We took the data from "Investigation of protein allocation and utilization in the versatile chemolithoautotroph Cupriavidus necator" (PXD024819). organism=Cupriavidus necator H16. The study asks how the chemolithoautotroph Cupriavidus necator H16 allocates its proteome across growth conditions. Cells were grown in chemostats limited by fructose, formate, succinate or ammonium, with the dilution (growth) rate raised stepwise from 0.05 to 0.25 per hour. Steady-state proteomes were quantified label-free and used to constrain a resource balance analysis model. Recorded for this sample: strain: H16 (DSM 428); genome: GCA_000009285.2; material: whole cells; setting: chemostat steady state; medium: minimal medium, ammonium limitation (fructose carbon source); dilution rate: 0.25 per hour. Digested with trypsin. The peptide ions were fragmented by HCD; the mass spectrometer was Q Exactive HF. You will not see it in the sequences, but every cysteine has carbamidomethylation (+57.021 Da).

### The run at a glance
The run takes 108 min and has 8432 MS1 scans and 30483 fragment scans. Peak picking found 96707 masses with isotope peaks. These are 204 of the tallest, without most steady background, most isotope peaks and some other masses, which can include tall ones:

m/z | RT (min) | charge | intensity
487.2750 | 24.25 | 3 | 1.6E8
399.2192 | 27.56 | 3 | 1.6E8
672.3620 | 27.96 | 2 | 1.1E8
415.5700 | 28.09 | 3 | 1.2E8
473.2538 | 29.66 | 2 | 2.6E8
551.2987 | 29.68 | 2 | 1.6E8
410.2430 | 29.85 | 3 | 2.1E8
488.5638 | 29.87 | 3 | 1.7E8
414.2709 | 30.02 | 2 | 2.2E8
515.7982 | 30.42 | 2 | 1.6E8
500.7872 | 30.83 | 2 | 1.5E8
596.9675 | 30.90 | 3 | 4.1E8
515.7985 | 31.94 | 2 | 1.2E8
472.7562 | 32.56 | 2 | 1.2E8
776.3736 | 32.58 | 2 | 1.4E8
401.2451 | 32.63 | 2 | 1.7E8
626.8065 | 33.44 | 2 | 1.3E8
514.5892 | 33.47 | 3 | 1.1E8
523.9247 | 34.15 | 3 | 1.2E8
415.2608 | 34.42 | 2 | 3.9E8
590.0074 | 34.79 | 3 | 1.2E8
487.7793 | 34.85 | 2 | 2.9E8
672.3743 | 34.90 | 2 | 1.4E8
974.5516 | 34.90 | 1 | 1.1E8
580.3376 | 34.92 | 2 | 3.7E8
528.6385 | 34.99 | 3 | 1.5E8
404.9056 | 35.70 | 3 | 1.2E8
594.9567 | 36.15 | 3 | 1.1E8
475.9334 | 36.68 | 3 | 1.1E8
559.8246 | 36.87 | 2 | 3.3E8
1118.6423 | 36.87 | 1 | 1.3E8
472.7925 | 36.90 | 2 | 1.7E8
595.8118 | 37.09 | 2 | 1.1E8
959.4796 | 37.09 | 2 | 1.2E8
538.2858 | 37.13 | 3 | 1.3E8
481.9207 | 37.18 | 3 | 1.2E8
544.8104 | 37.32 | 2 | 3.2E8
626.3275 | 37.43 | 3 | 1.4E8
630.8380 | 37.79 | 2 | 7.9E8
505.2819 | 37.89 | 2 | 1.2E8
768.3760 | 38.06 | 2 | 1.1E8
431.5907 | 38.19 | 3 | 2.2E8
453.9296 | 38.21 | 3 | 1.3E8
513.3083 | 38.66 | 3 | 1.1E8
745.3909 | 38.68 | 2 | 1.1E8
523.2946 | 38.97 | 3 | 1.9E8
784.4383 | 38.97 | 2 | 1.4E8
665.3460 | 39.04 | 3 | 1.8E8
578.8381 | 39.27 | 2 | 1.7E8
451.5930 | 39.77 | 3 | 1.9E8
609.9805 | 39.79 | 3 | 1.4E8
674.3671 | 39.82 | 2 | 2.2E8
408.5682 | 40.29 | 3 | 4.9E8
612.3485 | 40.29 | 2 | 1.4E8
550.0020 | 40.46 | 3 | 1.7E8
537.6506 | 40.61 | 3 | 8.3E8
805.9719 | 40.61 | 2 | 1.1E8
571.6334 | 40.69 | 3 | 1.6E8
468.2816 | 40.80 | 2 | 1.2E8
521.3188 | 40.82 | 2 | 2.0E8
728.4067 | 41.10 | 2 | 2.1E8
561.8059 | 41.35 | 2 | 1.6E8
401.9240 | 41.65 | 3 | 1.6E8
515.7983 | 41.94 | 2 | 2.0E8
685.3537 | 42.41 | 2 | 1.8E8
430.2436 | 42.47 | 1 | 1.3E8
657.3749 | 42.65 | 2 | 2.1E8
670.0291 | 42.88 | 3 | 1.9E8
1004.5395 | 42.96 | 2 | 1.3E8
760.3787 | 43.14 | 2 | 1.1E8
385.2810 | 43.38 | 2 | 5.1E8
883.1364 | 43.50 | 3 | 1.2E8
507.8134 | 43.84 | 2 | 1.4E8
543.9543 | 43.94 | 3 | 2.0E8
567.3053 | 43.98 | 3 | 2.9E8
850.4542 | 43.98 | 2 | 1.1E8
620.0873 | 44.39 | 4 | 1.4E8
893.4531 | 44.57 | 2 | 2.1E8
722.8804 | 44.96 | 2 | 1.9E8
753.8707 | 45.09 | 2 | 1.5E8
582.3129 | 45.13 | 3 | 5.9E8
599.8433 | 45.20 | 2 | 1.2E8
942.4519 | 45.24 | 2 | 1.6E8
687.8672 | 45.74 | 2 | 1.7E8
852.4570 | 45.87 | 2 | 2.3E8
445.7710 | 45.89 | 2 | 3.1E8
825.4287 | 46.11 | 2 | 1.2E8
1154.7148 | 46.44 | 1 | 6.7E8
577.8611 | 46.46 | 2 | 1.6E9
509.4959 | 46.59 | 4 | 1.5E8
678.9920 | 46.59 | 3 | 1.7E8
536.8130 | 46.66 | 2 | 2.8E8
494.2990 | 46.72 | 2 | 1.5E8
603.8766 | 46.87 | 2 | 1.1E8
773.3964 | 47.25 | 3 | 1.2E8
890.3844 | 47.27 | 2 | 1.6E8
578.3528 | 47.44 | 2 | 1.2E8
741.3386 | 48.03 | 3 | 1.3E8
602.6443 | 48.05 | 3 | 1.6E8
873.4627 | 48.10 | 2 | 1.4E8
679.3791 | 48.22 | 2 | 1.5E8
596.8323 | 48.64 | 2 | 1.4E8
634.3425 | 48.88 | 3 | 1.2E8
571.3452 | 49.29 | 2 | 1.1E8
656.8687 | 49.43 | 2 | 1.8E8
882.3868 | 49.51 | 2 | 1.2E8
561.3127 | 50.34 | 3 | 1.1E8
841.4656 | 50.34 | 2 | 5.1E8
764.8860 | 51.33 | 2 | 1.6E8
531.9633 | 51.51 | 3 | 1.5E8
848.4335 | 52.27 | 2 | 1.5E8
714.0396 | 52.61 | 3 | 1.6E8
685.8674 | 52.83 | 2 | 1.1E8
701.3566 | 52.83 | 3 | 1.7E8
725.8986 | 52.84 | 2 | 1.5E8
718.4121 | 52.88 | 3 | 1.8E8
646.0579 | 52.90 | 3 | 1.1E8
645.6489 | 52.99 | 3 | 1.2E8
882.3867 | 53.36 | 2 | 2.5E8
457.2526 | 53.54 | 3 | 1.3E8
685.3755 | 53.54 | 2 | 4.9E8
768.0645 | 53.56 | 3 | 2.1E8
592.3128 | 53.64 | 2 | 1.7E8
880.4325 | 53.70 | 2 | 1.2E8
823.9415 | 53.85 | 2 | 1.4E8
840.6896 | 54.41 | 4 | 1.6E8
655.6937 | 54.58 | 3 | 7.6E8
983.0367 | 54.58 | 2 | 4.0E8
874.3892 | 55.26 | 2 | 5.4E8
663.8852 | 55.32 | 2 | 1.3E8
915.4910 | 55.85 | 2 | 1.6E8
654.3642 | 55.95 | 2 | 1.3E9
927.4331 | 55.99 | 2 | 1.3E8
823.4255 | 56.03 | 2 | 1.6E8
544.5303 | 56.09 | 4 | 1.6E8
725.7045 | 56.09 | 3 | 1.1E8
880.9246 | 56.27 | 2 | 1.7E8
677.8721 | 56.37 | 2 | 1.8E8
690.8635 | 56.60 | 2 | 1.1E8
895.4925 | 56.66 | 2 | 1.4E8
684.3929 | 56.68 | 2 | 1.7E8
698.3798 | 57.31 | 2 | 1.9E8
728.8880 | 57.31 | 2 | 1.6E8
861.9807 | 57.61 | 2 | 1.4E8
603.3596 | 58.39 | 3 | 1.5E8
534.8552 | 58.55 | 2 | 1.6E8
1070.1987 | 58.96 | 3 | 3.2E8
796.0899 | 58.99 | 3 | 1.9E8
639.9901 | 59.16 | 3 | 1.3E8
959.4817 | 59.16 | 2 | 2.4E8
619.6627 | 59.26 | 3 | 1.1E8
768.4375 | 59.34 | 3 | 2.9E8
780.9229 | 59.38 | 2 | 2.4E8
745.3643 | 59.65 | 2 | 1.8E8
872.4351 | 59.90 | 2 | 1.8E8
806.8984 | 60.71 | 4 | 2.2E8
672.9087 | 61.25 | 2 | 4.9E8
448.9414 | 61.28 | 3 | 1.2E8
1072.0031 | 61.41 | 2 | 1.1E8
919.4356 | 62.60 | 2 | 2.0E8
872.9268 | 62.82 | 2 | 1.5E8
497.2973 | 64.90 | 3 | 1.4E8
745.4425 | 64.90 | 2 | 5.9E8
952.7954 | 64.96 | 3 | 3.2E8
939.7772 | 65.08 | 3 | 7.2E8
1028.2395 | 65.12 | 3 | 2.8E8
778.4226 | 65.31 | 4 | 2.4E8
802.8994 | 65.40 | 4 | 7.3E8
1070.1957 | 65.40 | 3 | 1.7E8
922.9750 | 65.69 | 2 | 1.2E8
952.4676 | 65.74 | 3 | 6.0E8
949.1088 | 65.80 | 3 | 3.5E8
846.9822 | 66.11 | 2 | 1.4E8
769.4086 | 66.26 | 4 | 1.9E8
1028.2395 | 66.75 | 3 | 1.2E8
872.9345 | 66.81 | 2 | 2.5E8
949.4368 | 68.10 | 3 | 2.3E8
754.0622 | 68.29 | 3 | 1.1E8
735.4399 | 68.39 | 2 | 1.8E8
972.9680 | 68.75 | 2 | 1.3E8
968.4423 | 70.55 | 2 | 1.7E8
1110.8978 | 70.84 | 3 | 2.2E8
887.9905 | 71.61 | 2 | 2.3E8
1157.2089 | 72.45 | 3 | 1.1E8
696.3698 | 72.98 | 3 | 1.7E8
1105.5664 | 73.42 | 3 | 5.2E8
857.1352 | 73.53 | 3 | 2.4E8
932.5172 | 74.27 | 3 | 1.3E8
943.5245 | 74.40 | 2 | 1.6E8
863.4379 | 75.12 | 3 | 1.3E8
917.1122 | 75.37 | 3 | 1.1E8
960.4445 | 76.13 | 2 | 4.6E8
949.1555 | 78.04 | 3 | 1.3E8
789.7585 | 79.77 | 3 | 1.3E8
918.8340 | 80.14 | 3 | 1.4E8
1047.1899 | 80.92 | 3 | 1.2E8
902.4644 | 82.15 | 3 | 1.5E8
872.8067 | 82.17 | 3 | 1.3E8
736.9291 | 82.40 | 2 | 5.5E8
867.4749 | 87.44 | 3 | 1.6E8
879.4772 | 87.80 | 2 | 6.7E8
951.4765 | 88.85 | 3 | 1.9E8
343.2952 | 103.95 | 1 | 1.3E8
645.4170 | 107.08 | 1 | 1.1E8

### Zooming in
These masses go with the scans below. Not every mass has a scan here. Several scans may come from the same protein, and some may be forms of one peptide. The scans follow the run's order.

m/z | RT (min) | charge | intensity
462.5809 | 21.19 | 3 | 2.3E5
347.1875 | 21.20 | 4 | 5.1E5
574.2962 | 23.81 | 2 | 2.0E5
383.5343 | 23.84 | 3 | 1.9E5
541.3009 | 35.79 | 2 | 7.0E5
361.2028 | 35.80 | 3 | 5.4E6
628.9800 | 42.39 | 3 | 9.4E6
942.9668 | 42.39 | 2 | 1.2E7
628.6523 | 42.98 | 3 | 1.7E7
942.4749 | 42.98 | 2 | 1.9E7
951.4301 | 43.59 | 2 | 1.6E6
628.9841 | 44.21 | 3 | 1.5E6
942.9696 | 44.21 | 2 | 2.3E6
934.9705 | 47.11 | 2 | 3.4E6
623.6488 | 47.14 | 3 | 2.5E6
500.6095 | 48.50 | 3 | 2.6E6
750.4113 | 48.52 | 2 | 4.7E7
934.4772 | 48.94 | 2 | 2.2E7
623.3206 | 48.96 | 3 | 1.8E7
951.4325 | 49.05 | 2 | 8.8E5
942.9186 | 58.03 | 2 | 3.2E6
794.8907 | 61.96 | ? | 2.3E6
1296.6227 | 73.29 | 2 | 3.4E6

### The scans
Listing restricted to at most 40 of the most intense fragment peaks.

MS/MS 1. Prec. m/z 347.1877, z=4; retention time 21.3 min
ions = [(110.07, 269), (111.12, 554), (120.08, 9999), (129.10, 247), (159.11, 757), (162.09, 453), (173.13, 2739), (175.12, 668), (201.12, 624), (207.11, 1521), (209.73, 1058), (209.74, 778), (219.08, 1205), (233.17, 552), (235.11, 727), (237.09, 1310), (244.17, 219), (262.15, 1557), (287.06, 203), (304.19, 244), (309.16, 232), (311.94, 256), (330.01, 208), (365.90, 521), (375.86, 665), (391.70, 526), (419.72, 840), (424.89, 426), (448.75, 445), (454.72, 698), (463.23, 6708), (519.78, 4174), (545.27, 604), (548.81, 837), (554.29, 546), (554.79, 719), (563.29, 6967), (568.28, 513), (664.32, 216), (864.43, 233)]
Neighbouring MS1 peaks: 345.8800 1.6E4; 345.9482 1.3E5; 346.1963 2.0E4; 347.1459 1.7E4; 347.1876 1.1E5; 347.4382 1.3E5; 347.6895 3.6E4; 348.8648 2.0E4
Best match: IFSISHRGPESR
Estimated confidence: 99%
Also possible: none in contention
Annotation: immonium H (110.07), immonium F (120.08), SI-CO internal (173.13), y1 (175.12), SI internal (201.12), FS-CO internal (207.11), a2 (233.17), FS internal (235.11), y2 (262.15), y8^3+ (309.16), y10^3+ (375.86), y7^2+ (419.72), y11^3+ (424.89), y8-NH3^2+ (454.72), y8^2+ (463.23), y9^2+ (519.78), y5 (545.27), b10-NH3^2+ (554.29), b10-NH3^2+ M+1 (554.79), y10^2+ (563.29)

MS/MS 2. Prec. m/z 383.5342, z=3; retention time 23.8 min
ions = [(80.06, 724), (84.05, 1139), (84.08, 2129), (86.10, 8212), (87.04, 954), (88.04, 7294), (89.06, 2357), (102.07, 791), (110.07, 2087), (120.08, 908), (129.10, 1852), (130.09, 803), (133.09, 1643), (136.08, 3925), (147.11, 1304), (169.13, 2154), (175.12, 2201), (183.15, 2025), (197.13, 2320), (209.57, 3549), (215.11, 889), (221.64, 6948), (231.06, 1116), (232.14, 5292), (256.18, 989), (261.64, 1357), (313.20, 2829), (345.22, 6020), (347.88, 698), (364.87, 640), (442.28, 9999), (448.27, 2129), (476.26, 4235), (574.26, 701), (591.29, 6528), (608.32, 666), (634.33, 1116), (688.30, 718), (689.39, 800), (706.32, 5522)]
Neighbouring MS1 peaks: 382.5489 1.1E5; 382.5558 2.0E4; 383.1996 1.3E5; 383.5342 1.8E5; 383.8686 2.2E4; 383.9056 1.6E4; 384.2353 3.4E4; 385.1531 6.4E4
Best match: RVGYDDPIGR picked at isotope +1
Estimated confidence: 99%
Also possible: none in contention
Annotation: immonium L/I (86.10), immonium D (88.04), b2-NH3^2+ (120.08), immonium Y (136.08), y1 (175.12), y2-NH3 (215.11), y4^2+ (221.64), DD internal (231.06), y2 (232.14), b2 (256.18), b3 (313.20), y3 (345.22), y4 (442.28), a4 (448.27), b4 (476.26), b5-NH3 (574.26), b5 (591.29), b6-H2O (688.30), b6 (706.32)

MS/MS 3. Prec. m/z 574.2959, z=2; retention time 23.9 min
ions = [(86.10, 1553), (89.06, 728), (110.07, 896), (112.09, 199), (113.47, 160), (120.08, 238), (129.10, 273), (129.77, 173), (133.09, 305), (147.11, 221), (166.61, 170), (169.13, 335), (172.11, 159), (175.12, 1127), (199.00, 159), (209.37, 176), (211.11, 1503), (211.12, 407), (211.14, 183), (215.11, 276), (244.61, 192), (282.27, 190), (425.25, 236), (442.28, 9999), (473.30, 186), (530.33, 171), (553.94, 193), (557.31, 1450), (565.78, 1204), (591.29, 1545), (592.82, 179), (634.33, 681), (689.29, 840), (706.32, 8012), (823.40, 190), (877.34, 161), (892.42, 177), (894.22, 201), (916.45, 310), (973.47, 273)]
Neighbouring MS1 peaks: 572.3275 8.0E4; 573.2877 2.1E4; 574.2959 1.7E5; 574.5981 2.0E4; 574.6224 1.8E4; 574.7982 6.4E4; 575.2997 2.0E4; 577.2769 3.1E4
Best match: RVGYDDPIGR
Estimated confidence: 99%
Also possible: none in contention
Annotation: immonium L/I (86.10), immonium R-NH3 (112.09), y1 (175.12), PI internal (211.14), y2-NH3 (215.11), y4-NH3 (425.25), y4 (442.28), y5 (557.31), precursor-NH3^2+ (565.78), b5 (591.29), b6-NH3 (689.29), b6 (706.32), y8 (892.42), b8 (916.45), b9 (973.47)

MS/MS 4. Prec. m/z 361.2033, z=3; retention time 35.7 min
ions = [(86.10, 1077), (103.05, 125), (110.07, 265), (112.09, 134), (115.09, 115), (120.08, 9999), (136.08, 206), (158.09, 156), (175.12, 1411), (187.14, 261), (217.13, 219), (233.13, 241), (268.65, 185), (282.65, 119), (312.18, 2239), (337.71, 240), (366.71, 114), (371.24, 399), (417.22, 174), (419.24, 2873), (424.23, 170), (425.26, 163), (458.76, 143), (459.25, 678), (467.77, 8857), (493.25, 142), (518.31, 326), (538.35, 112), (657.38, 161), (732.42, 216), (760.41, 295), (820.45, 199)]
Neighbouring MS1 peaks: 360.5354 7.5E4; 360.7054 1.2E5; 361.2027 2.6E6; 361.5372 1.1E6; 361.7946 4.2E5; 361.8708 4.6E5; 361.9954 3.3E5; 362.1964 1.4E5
Best match: FPYRFPVR
Estimated confidence: 99%
Also possible: none in contention
Annotation: immonium R-NH3 (112.09), immonium F (120.08), immonium Y (136.08), y1-NH3 (158.09), y1 (175.12), a2 (217.13), b4^2+ (282.65), y7^3+ (312.18), y5^2+ (337.71), y3 (371.24), PYR internal (417.22), y6^2+ (419.24), y7-NH3^2+ (459.25), y7^2+ (467.77), y4 (518.31), y5-NH3 (657.38), PYRFPV internal (760.41), y6-NH3 (820.45)

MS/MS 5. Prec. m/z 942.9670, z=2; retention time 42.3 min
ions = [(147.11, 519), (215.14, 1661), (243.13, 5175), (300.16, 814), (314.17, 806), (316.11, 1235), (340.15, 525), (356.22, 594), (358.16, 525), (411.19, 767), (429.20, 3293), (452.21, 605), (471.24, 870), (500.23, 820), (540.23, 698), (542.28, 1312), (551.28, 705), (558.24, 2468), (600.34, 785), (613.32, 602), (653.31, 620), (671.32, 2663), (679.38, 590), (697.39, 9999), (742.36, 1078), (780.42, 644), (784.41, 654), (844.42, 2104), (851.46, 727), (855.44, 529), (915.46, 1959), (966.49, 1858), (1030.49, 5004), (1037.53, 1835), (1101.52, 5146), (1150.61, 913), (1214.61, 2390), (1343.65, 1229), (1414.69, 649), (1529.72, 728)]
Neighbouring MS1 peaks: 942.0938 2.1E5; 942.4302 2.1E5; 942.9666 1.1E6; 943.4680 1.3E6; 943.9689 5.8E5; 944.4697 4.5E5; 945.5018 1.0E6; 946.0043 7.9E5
Best match: IEIDAELAN[+0.9840]AM[+15.9949]PPEQVK
Estimated confidence: 99%
Also possible: none in contention
Annotation: y1 (147.11), a2 (215.14), b2 (243.13), IDA internal (300.16), AEL internal (314.17), DAE internal (316.11), EID-H2O internal (340.15), b3 (356.22), EID internal (358.16), EIDA internal (429.20), PPEQ internal (452.21), b4 (471.24), b5 (542.28), PPEQV internal (551.28), y5 (600.34), b6-H2O (653.31), b6 (671.32), y6-H2O (679.38), y6 (697.39), y7-CH4SO (780.42), b7 (784.41), y7 (844.42), y8-CH4SO (851.46), b8 (855.44), y8 (915.46), y9-CH4SO (966.49), y9 (1030.49), y10-CH4SO (1037.53), y10 (1101.52), y11-CH4SO (1150.61), y11 (1214.61), y12 (1343.65), y13 (1414.69), y14 (1529.72)

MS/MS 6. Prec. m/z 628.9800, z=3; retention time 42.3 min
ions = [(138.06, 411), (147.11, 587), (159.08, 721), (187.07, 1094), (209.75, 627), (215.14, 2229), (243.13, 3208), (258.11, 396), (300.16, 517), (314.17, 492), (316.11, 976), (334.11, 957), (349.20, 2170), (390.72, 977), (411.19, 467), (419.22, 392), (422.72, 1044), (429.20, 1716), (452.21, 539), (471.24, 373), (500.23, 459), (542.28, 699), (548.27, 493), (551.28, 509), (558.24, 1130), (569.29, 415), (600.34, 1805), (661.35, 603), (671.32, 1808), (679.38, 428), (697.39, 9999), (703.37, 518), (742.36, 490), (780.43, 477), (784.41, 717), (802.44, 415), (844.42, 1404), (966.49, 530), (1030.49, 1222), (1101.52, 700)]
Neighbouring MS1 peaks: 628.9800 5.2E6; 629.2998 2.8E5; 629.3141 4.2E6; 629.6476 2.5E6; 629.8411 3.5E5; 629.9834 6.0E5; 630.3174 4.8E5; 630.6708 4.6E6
The same neutral mass as scan 5, at another charge and at about the same time. Recurring here: scan 5's b6, b7, y1, y5, y6, y7, y9 and y10.
Best match: IEIDAELAN[+0.9840]AM[+15.9949]PPEQVK
Estimated confidence: 95%
Also possible: none in contention
Annotation: y1 (147.11), DA-CO internal (159.08), DA internal (187.07), a2 (215.14), b2 (243.13), EQ internal (258.11), IDA internal (300.16), AEL internal (314.17), DAE internal (316.11), N[+0.9840]AM[+15.9949] internal (334.11), y6^2+ (349.20), y7-CH4SO^2+ (390.72), y7^2+ (422.72), EIDA internal (429.20), PPEQ internal (452.21), b4 (471.24), b5 (542.28), y15^3+ (548.27), PPEQV internal (551.28), y5 (600.34), b6 (671.32), y6-H2O (679.38), y6 (697.39), y7-CH4SO (780.43), b7 (784.41), y7 (844.42), y9-CH4SO (966.49), y9 (1030.49), y10 (1101.52)

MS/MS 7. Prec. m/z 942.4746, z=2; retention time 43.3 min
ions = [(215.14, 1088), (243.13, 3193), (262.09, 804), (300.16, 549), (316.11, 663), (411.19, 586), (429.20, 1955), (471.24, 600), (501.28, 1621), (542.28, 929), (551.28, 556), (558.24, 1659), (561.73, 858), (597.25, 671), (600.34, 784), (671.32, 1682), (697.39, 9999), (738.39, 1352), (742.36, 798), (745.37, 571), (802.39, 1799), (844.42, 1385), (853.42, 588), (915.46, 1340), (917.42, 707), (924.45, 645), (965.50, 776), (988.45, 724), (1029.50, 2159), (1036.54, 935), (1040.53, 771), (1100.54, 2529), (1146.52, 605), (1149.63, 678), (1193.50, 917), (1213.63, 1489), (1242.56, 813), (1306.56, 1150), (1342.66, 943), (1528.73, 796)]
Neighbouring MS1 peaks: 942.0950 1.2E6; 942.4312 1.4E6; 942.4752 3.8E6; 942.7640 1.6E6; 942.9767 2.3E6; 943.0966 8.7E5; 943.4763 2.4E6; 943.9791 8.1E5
Against scan 6, this peptide measures about 0.98 Da lighter. Shared peaks include that scan's b2, b4, b5, b6, y5, y6 and y7. Shifted by that mass: that scan's y9 to 1029.50, y10 to 1100.54.
Best match: IEIDAELANAM[+15.9949]PPEQVK
Estimated confidence: 99%
Also possible: none in contention
Annotation: a2 (215.14), b2 (243.13), IDA internal (300.16), DAE internal (316.11), EIDA internal (429.20), b4 (471.24), b5 (542.28), PPEQV internal (551.28), y5 (600.34), b6 (671.32), y6 (697.39), y7 (844.42), y8 (915.46), y9-CH4SO (965.50), y9 (1029.50), y10-CH4SO (1036.54), b10 (1040.53), y10 (1100.54), y11-CH4SO (1149.63), y11 (1213.63), y12 (1342.66), y14 (1528.73)

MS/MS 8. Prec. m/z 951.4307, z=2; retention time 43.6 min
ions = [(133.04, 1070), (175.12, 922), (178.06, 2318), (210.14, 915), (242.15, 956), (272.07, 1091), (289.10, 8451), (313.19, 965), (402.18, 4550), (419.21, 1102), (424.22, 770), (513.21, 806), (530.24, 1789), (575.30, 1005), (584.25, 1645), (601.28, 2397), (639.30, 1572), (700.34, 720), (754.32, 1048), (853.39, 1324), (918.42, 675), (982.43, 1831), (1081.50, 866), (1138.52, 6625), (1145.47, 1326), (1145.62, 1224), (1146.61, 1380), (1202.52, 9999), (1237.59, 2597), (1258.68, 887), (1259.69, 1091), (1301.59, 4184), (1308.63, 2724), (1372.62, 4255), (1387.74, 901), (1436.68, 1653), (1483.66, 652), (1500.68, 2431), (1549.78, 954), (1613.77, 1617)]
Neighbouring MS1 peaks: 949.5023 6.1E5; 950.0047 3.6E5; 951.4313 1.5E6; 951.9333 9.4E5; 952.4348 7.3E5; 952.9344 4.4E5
Best match: CQLQAVGYEVDMM[+15.9949]VSR
Estimated confidence: 55%
Also possible: CQLQAVGYEVDM[+15.9949]MVSR 45%
Same sequence; the site is what is uncertain.
Annotation for the first candidate: a1 (133.04), y1 (175.12), QL internal (242.15), b2-NH3 (272.07), b2 (289.10), LQA internal (313.19), b3 (402.18), b4-NH3 (513.21), b4 (530.24), y5-CH4SO (575.30), b5-NH3 (584.25), b5 (601.28), y5 (639.30), b6 (700.34), y6 (754.32), y7 (853.39), y8 (982.43), y9-CH4SO (1081.50), y10-CH4SO (1138.52), y10 (1202.52), y11-CH4SO (1237.59), y11 (1301.59), y12-CH4SO (1308.63), y12 (1372.62), y13-CH4SO (1436.68), y13-NH3 (1483.66), y13 (1500.68), y14-CH4SO (1549.78), y14 (1613.77)

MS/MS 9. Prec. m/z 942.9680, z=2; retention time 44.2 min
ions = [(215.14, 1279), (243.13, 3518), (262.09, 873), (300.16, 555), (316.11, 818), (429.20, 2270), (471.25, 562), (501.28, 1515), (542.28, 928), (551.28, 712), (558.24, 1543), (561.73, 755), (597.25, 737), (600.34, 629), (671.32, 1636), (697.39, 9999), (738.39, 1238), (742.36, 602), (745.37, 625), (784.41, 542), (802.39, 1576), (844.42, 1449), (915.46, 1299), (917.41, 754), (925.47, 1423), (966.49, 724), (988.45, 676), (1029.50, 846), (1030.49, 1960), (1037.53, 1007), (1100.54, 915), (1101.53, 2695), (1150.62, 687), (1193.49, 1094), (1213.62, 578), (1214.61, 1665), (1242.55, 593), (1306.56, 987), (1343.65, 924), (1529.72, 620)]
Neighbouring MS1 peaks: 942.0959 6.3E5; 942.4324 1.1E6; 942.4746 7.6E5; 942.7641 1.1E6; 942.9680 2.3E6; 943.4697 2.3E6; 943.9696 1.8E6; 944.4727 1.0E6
Same precursor as scan 5, but 2 min later. Shared peaks include that scan's y6, y7, y8, y9, y10, y11, y12 and y14.
Best match: IEIDAELAN[+0.9840]AM[+15.9949]PPEQVK
Estimated confidence: 98%
Also possible: none in contention
Annotation: a2 (215.14), b2 (243.13), IDA internal (300.16), DAE internal (316.11), EIDA internal (429.20), b4 (471.25), b5 (542.28), PPEQV internal (551.28), y5 (600.34), b6 (671.32), y6 (697.39), b7 (784.41), y7 (844.42), y8 (915.46), y9-CH4SO (966.49), y9 (1030.49), y10-CH4SO (1037.53), y10 (1101.53), y11-CH4SO (1150.62), y11 (1214.61), y12 (1343.65), y14 (1529.72)

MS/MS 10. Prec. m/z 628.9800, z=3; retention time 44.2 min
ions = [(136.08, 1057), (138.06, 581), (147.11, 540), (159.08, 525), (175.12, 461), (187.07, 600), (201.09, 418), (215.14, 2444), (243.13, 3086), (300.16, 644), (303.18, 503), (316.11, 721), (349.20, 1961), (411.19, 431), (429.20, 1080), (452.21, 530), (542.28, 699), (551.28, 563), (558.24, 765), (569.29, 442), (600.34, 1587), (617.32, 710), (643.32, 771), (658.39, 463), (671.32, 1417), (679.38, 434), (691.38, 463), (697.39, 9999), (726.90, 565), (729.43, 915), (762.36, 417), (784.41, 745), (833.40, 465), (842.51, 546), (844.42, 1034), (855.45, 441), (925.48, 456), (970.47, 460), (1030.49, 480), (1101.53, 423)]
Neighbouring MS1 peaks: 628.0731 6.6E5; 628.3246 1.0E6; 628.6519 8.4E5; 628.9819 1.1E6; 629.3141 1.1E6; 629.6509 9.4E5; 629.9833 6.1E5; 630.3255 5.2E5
The same precursor as scan 6, but 2 min later. The peaks in common include that scan's b7, y1, y5, y6, y6^2+, y7, y9 and y10.
Best match: IEIDAELAN[+0.9840]AM[+15.9949]PPEQVK
Estimated confidence: 99%
Also possible: none in contention
Annotation: y1 (147.11), DA-CO internal (159.08), DA internal (187.07), AE internal (201.09), a2 (215.14), b2 (243.13), IDA internal (300.16), DAE internal (316.11), y6^2+ (349.20), EIDA internal (429.20), PPEQ internal (452.21), b5 (542.28), PPEQV internal (551.28), y5 (600.34), b6 (671.32), y6-H2O (679.38), y6 (697.39), b7 (784.41), y7 (844.42), b8 (855.45), b9 (970.47), y9 (1030.49), y10 (1101.53)

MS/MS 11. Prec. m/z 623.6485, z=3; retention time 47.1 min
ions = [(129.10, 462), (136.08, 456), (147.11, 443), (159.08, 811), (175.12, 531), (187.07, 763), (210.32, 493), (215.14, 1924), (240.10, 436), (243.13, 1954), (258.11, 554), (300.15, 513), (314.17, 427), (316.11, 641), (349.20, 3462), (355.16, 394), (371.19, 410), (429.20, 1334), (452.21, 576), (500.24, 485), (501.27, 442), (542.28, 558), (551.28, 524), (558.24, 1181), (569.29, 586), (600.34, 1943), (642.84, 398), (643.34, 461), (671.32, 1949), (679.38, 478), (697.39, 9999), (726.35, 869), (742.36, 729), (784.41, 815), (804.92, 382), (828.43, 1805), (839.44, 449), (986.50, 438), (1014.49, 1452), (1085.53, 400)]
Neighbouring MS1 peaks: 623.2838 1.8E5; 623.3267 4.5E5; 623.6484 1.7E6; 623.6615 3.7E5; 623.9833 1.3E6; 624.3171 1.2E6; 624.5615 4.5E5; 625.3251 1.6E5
Compared with scan 6, this peptide measures about 15.99 Da lighter. The peaks in common include scan 6's b2, b5, b6, b7, y1, y5, y6 and y6^2+. Shifted by that mass: scan 6's y7 to 828.43, y9 to 1014.49, y10 to 1085.53.
Best match: IEIDAELAN[+0.9840]AMPPEQVK
Estimated confidence: 98%
Also possible: none in contention
Annotation: y1-H2O (129.10), y1 (147.11), DA-CO internal (159.08), DA internal (187.07), a2 (215.14), EQ-H2O internal (240.10), b2 (243.13), EQ internal (258.11), IDA internal (300.15), AEL internal (314.17), DAE internal (316.11), y6^2+ (349.20), PEQ internal (355.16), LAN[+0.9840]A internal (371.19), EIDA internal (429.20), PPEQ internal (452.21), b5 (542.28), PPEQV internal (551.28), y5 (600.34), b6 (671.32), y6-H2O (679.38), y6 (697.39), b7 (784.41), y7 (828.43), y9 (1014.49), y10 (1085.53)

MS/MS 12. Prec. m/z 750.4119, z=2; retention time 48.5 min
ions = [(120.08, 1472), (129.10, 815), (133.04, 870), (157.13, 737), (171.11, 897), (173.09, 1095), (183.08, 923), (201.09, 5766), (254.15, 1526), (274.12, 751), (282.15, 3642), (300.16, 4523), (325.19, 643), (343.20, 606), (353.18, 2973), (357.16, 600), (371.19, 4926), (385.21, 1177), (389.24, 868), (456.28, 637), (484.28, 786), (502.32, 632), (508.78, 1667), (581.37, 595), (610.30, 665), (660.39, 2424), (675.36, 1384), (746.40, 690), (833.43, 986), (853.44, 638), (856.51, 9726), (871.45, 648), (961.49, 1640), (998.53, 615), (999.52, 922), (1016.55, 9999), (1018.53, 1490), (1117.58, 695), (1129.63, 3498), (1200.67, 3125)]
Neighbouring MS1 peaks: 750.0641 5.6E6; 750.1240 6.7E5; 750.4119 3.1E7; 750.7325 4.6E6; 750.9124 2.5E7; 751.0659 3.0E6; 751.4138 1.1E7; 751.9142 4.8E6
Best match: EAVAICPVGTILEK
Estimated confidence: 99%
Also possible: none in contention
Annotation: y1-H2O (129.10), immonium C(cam) (133.04), AV internal (171.11), a2 (173.09), b2-H2O (183.08), b2 (201.09), PVG internal (254.15), IC internal (274.12), b3-H2O (282.15), b3 (300.16), a4 (343.20), b4-H2O (353.18), CPV internal (357.16), b4 (371.19), y3 (389.24), a5 (456.28), b5 (484.28), y4 (502.32), y9^2+ (508.78), PVGTIL internal (581.37), y6 (660.39), y8 (856.51), y9-H2O (998.53), y9-NH3 (999.52), y9 (1016.55), y10 (1129.63), y11 (1200.67)

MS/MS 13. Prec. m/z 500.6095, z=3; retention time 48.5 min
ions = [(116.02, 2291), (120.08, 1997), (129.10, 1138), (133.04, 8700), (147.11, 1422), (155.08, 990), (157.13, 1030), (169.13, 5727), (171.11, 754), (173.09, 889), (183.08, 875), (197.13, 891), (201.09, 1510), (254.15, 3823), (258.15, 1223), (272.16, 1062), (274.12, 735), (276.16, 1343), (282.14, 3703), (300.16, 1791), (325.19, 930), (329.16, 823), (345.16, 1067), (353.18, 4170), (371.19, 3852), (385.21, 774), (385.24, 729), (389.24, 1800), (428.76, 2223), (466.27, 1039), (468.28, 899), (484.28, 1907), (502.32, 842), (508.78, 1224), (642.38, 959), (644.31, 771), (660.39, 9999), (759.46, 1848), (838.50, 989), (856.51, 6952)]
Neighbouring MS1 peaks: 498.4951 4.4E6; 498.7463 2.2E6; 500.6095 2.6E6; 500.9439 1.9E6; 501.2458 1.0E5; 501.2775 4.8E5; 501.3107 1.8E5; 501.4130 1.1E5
Same neutral mass as scan 12, at another charge and at about the same time. Recurring here: scan 12's b3, b4, b5, y3, y4, y6, y8 and y9^2+.
Best match: EAVAICPVGTILEK
Estimated confidence: 99%
Also possible: none in contention
Annotation: y1-H2O (129.10), immonium C(cam) (133.04), y1 (147.11), PV-CO internal (169.13), AV internal (171.11), a2 (173.09), b2-H2O (183.08), PV internal (197.13), b2 (201.09), PVG internal (254.15), y2-H2O (258.15), a3 (272.16), IC internal (274.12), y2 (276.16), b3-H2O (282.14), b3 (300.16), AIC internal (345.16), b4-H2O (353.18), b4 (371.19), GTIL internal (385.24), y3 (389.24), y8^2+ (428.76), b5-H2O (466.27), PVGTI internal (468.28), b5 (484.28), y4 (502.32), y9^2+ (508.78), y6-H2O (642.38), b6 (644.31), y6 (660.39), y7 (759.46), y8-H2O (838.50), y8 (856.51)

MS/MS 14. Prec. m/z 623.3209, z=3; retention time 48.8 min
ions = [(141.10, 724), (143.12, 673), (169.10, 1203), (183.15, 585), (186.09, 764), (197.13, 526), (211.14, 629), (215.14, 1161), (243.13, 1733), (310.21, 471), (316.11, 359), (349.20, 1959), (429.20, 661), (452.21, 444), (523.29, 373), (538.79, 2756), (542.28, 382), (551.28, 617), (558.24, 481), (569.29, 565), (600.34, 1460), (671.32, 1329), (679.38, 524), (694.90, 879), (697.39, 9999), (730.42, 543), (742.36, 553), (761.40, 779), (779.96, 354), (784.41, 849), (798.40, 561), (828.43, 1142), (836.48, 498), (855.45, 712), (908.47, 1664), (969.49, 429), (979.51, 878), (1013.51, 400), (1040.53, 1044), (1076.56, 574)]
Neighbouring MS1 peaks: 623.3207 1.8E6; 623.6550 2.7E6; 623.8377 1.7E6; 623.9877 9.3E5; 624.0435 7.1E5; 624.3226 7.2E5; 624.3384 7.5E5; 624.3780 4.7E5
Relative to scan 11, the neutral mass is about 0.98 Da lighter. Recurring here: that scan's b2, b5, b6, b7, y5, y6, y6^2+ and y7. Shifted by that mass: that scan's y9 to 1013.51.
Best match: IEIDAELANAMPPEQVK
Estimated confidence: 99%
Also possible: none in contention
Annotation: AN internal (186.09), a2 (215.14), b2 (243.13), DAE internal (316.11), y6^2+ (349.20), EIDA internal (429.20), PPEQ internal (452.21), b5 (542.28), PPEQV internal (551.28), y5 (600.34), b6 (671.32), y6-H2O (679.38), y6 (697.39), b7 (784.41), y7 (828.43), b8 (855.45), b9 (969.49), y9 (1013.51), b10 (1040.53)
Probably mixed in: GIPAFSVDEALK/2 at m/z 623.84, with y7 (761.40), y8 (908.47), y9 (979.51), y10 (1076.56)

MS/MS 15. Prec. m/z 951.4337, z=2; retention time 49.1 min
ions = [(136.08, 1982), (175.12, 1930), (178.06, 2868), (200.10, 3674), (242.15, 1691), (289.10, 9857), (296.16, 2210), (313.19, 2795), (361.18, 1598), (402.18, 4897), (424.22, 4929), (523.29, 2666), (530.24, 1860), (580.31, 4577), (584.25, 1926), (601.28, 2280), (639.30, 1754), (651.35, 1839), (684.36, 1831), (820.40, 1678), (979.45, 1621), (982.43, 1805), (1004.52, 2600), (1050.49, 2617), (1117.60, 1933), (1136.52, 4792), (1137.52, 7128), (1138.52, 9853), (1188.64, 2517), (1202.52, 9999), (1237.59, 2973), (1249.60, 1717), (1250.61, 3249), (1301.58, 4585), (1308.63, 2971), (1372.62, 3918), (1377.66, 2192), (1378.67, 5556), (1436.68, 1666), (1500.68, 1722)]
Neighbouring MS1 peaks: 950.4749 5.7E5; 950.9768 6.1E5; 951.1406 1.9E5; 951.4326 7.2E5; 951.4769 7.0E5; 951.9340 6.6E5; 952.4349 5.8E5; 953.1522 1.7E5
Best match: CQLQAVGYEVDMM[+15.9949]VSR
Estimated confidence: 50%
Also possible: CQLQAVGYEVDM[+15.9949]MVSR 50%
Same sequence; the site is what is uncertain.
Annotation for the first candidate: immonium Y (136.08), y1 (175.12), b2 (289.10), LQA internal (313.19), b3 (402.18), b4 (530.24), b5-NH3 (584.25), b5 (601.28), y5 (639.30), y8 (982.43), y10-CH4SO (1138.52), y10 (1202.52), y11-CH4SO (1237.59), y11 (1301.58), y12-CH4SO (1308.63), y12 (1372.62), y13-CH4SO (1436.68), y13 (1500.68)
Probably mixed in: ATQLDALAIAIGTSHGAYK/2 at m/z 951.01, with y8 (820.40), y10 (1004.52), y11 (1117.60), y12 (1188.64)

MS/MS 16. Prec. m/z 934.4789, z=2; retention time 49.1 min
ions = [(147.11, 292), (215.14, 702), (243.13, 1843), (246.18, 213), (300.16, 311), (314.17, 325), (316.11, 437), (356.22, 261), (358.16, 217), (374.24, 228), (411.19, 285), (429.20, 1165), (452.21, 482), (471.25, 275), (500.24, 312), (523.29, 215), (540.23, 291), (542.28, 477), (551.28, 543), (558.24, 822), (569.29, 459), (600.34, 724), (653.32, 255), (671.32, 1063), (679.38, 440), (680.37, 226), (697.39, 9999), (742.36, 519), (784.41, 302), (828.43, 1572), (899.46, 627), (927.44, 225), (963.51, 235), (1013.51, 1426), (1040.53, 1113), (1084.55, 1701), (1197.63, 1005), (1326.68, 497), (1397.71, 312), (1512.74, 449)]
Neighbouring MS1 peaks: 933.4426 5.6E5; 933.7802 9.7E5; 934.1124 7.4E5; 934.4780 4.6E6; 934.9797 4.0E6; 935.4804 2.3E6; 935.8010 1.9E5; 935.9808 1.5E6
The same neutral mass as scan 14, at another charge and at about the same time. Recurring here: scan 14's b5, b6, b7, b10, y5, y6, y7 and y9.
Best match: IEIDAELANAMPPEQVK
Estimated confidence: 99%
Also possible: none in contention
Annotation: y1 (147.11), a2 (215.14), b2 (243.13), y2 (246.18), IDA internal (300.16), AEL internal (314.17), DAE internal (316.11), b3 (356.22), EID internal (358.16), y3 (374.24), EIDA internal (429.20), PPEQ internal (452.21), b4 (471.25), b5 (542.28), PPEQV internal (551.28), y5 (600.34), b6-H2O (653.32), b6 (671.32), y6-H2O (679.38), y6-NH3 (680.37), y6 (697.39), b7 (784.41), y7 (828.43), y8 (899.46), y9 (1013.51), b10 (1040.53), y10 (1084.55), y11 (1197.63), y12 (1326.68), y13 (1397.71), y14 (1512.74)

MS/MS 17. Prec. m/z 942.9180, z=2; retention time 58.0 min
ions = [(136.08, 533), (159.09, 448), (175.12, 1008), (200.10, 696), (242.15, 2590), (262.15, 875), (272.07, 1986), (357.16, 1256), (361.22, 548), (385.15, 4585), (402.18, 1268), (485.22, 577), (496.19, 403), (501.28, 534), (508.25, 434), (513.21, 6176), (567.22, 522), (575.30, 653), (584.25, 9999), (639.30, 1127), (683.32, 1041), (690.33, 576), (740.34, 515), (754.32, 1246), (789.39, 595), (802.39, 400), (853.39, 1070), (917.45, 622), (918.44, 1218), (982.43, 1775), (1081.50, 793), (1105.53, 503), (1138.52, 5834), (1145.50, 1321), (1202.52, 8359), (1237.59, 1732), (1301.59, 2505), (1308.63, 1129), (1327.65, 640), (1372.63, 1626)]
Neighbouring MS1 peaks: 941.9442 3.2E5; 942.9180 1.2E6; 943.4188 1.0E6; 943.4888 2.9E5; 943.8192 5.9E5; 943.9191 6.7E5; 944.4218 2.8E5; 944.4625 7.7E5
Best match: CQLQ[-17.0265]AVGYEVDMM[+15.9949]VSR
Estimated confidence: 40%
Also possible: CQ[-17.0265]LQAVGYEVDMM[+15.9949]VSR 30%
Same sequence; the site is what is uncertain.
Annotation for the first candidate: immonium Y (136.08), y1 (175.12), QL internal (242.15), y2 (262.15), b2-NH3 (272.07), y3 (361.22), b3-NH3 (385.15), b3 (402.18), a4 (485.22), b4-NH3 (496.19), y4 (508.25), b4 (513.21), b5-NH3 (567.22), y5-CH4SO (575.30), b5 (584.25), y5 (639.30), b6 (683.32), y6-CH4SO (690.33), b7 (740.34), y6 (754.32), y7-CH4SO (789.39), y7 (853.39), y8-CH4SO (918.44), y8 (982.43), y9-CH4SO (1081.50), y10-CH4SO (1138.52), y9 (1145.50), y10 (1202.52), y11-CH4SO (1237.59), y11 (1301.59), y12-CH4SO (1308.63), y12 (1372.63)

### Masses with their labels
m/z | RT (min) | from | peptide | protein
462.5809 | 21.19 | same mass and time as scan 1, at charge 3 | IFSISHRGPESR | hoxU
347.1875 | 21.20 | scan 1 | IFSISHRGPESR | hoxU
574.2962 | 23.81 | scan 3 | RVGYDDPIGR | hoxU
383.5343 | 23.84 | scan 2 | RVGYDDPIGR picked at isotope +1 | hoxU
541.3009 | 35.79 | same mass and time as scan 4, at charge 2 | FPYRFPVR | hoxU
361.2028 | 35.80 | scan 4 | FPYRFPVR | hoxU
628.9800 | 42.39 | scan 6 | IEIDAELAN[+0.9840]AM[+15.9949]PPEQVK | hoxU
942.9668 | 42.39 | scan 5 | IEIDAELAN[+0.9840]AM[+15.9949]PPEQVK | hoxU
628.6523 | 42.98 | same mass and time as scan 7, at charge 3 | IEIDAELANAM[+15.9949]PPEQVK | hoxU
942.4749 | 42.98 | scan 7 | IEIDAELANAM[+15.9949]PPEQVK | hoxU
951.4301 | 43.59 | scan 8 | CQLQAVGYEVDMM[+15.9949]VSR (site uncertain) | hoxU
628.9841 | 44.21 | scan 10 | IEIDAELAN[+0.9840]AM[+15.9949]PPEQVK | hoxU
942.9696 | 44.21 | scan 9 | IEIDAELAN[+0.9840]AM[+15.9949]PPEQVK | hoxU
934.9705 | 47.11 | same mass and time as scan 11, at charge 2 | IEIDAELAN[+0.9840]AMPPEQVK | hoxU
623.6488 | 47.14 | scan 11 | IEIDAELAN[+0.9840]AMPPEQVK | hoxU
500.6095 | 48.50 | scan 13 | EAVAICPVGTILEK | hoxU
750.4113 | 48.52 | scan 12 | EAVAICPVGTILEK | hoxU
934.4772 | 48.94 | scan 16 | IEIDAELANAMPPEQVK | hoxU
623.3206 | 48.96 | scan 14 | IEIDAELANAMPPEQVK | hoxU
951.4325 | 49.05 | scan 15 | CQLQAVGYEVDMM[+15.9949]VSR (site uncertain) | hoxU
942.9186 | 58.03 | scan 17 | CQLQ[-17.0265]AVGYEVDMM[+15.9949]VSR (only a guess) | hoxU, if the peptide is right
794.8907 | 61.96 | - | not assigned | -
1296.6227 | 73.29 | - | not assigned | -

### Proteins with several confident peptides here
- Scans 1, 2, 3, 4, 5, 6, 7, 8, 9, 10, 11, 12, 13, 14, 15 and 16: 6 peptides of NAD-reducing hydrogenase HoxS subunit gamma (hoxU, P22318). These scans cover residues 106-129 and 164-216 of its 234 residues. Scan 17 may belong here too.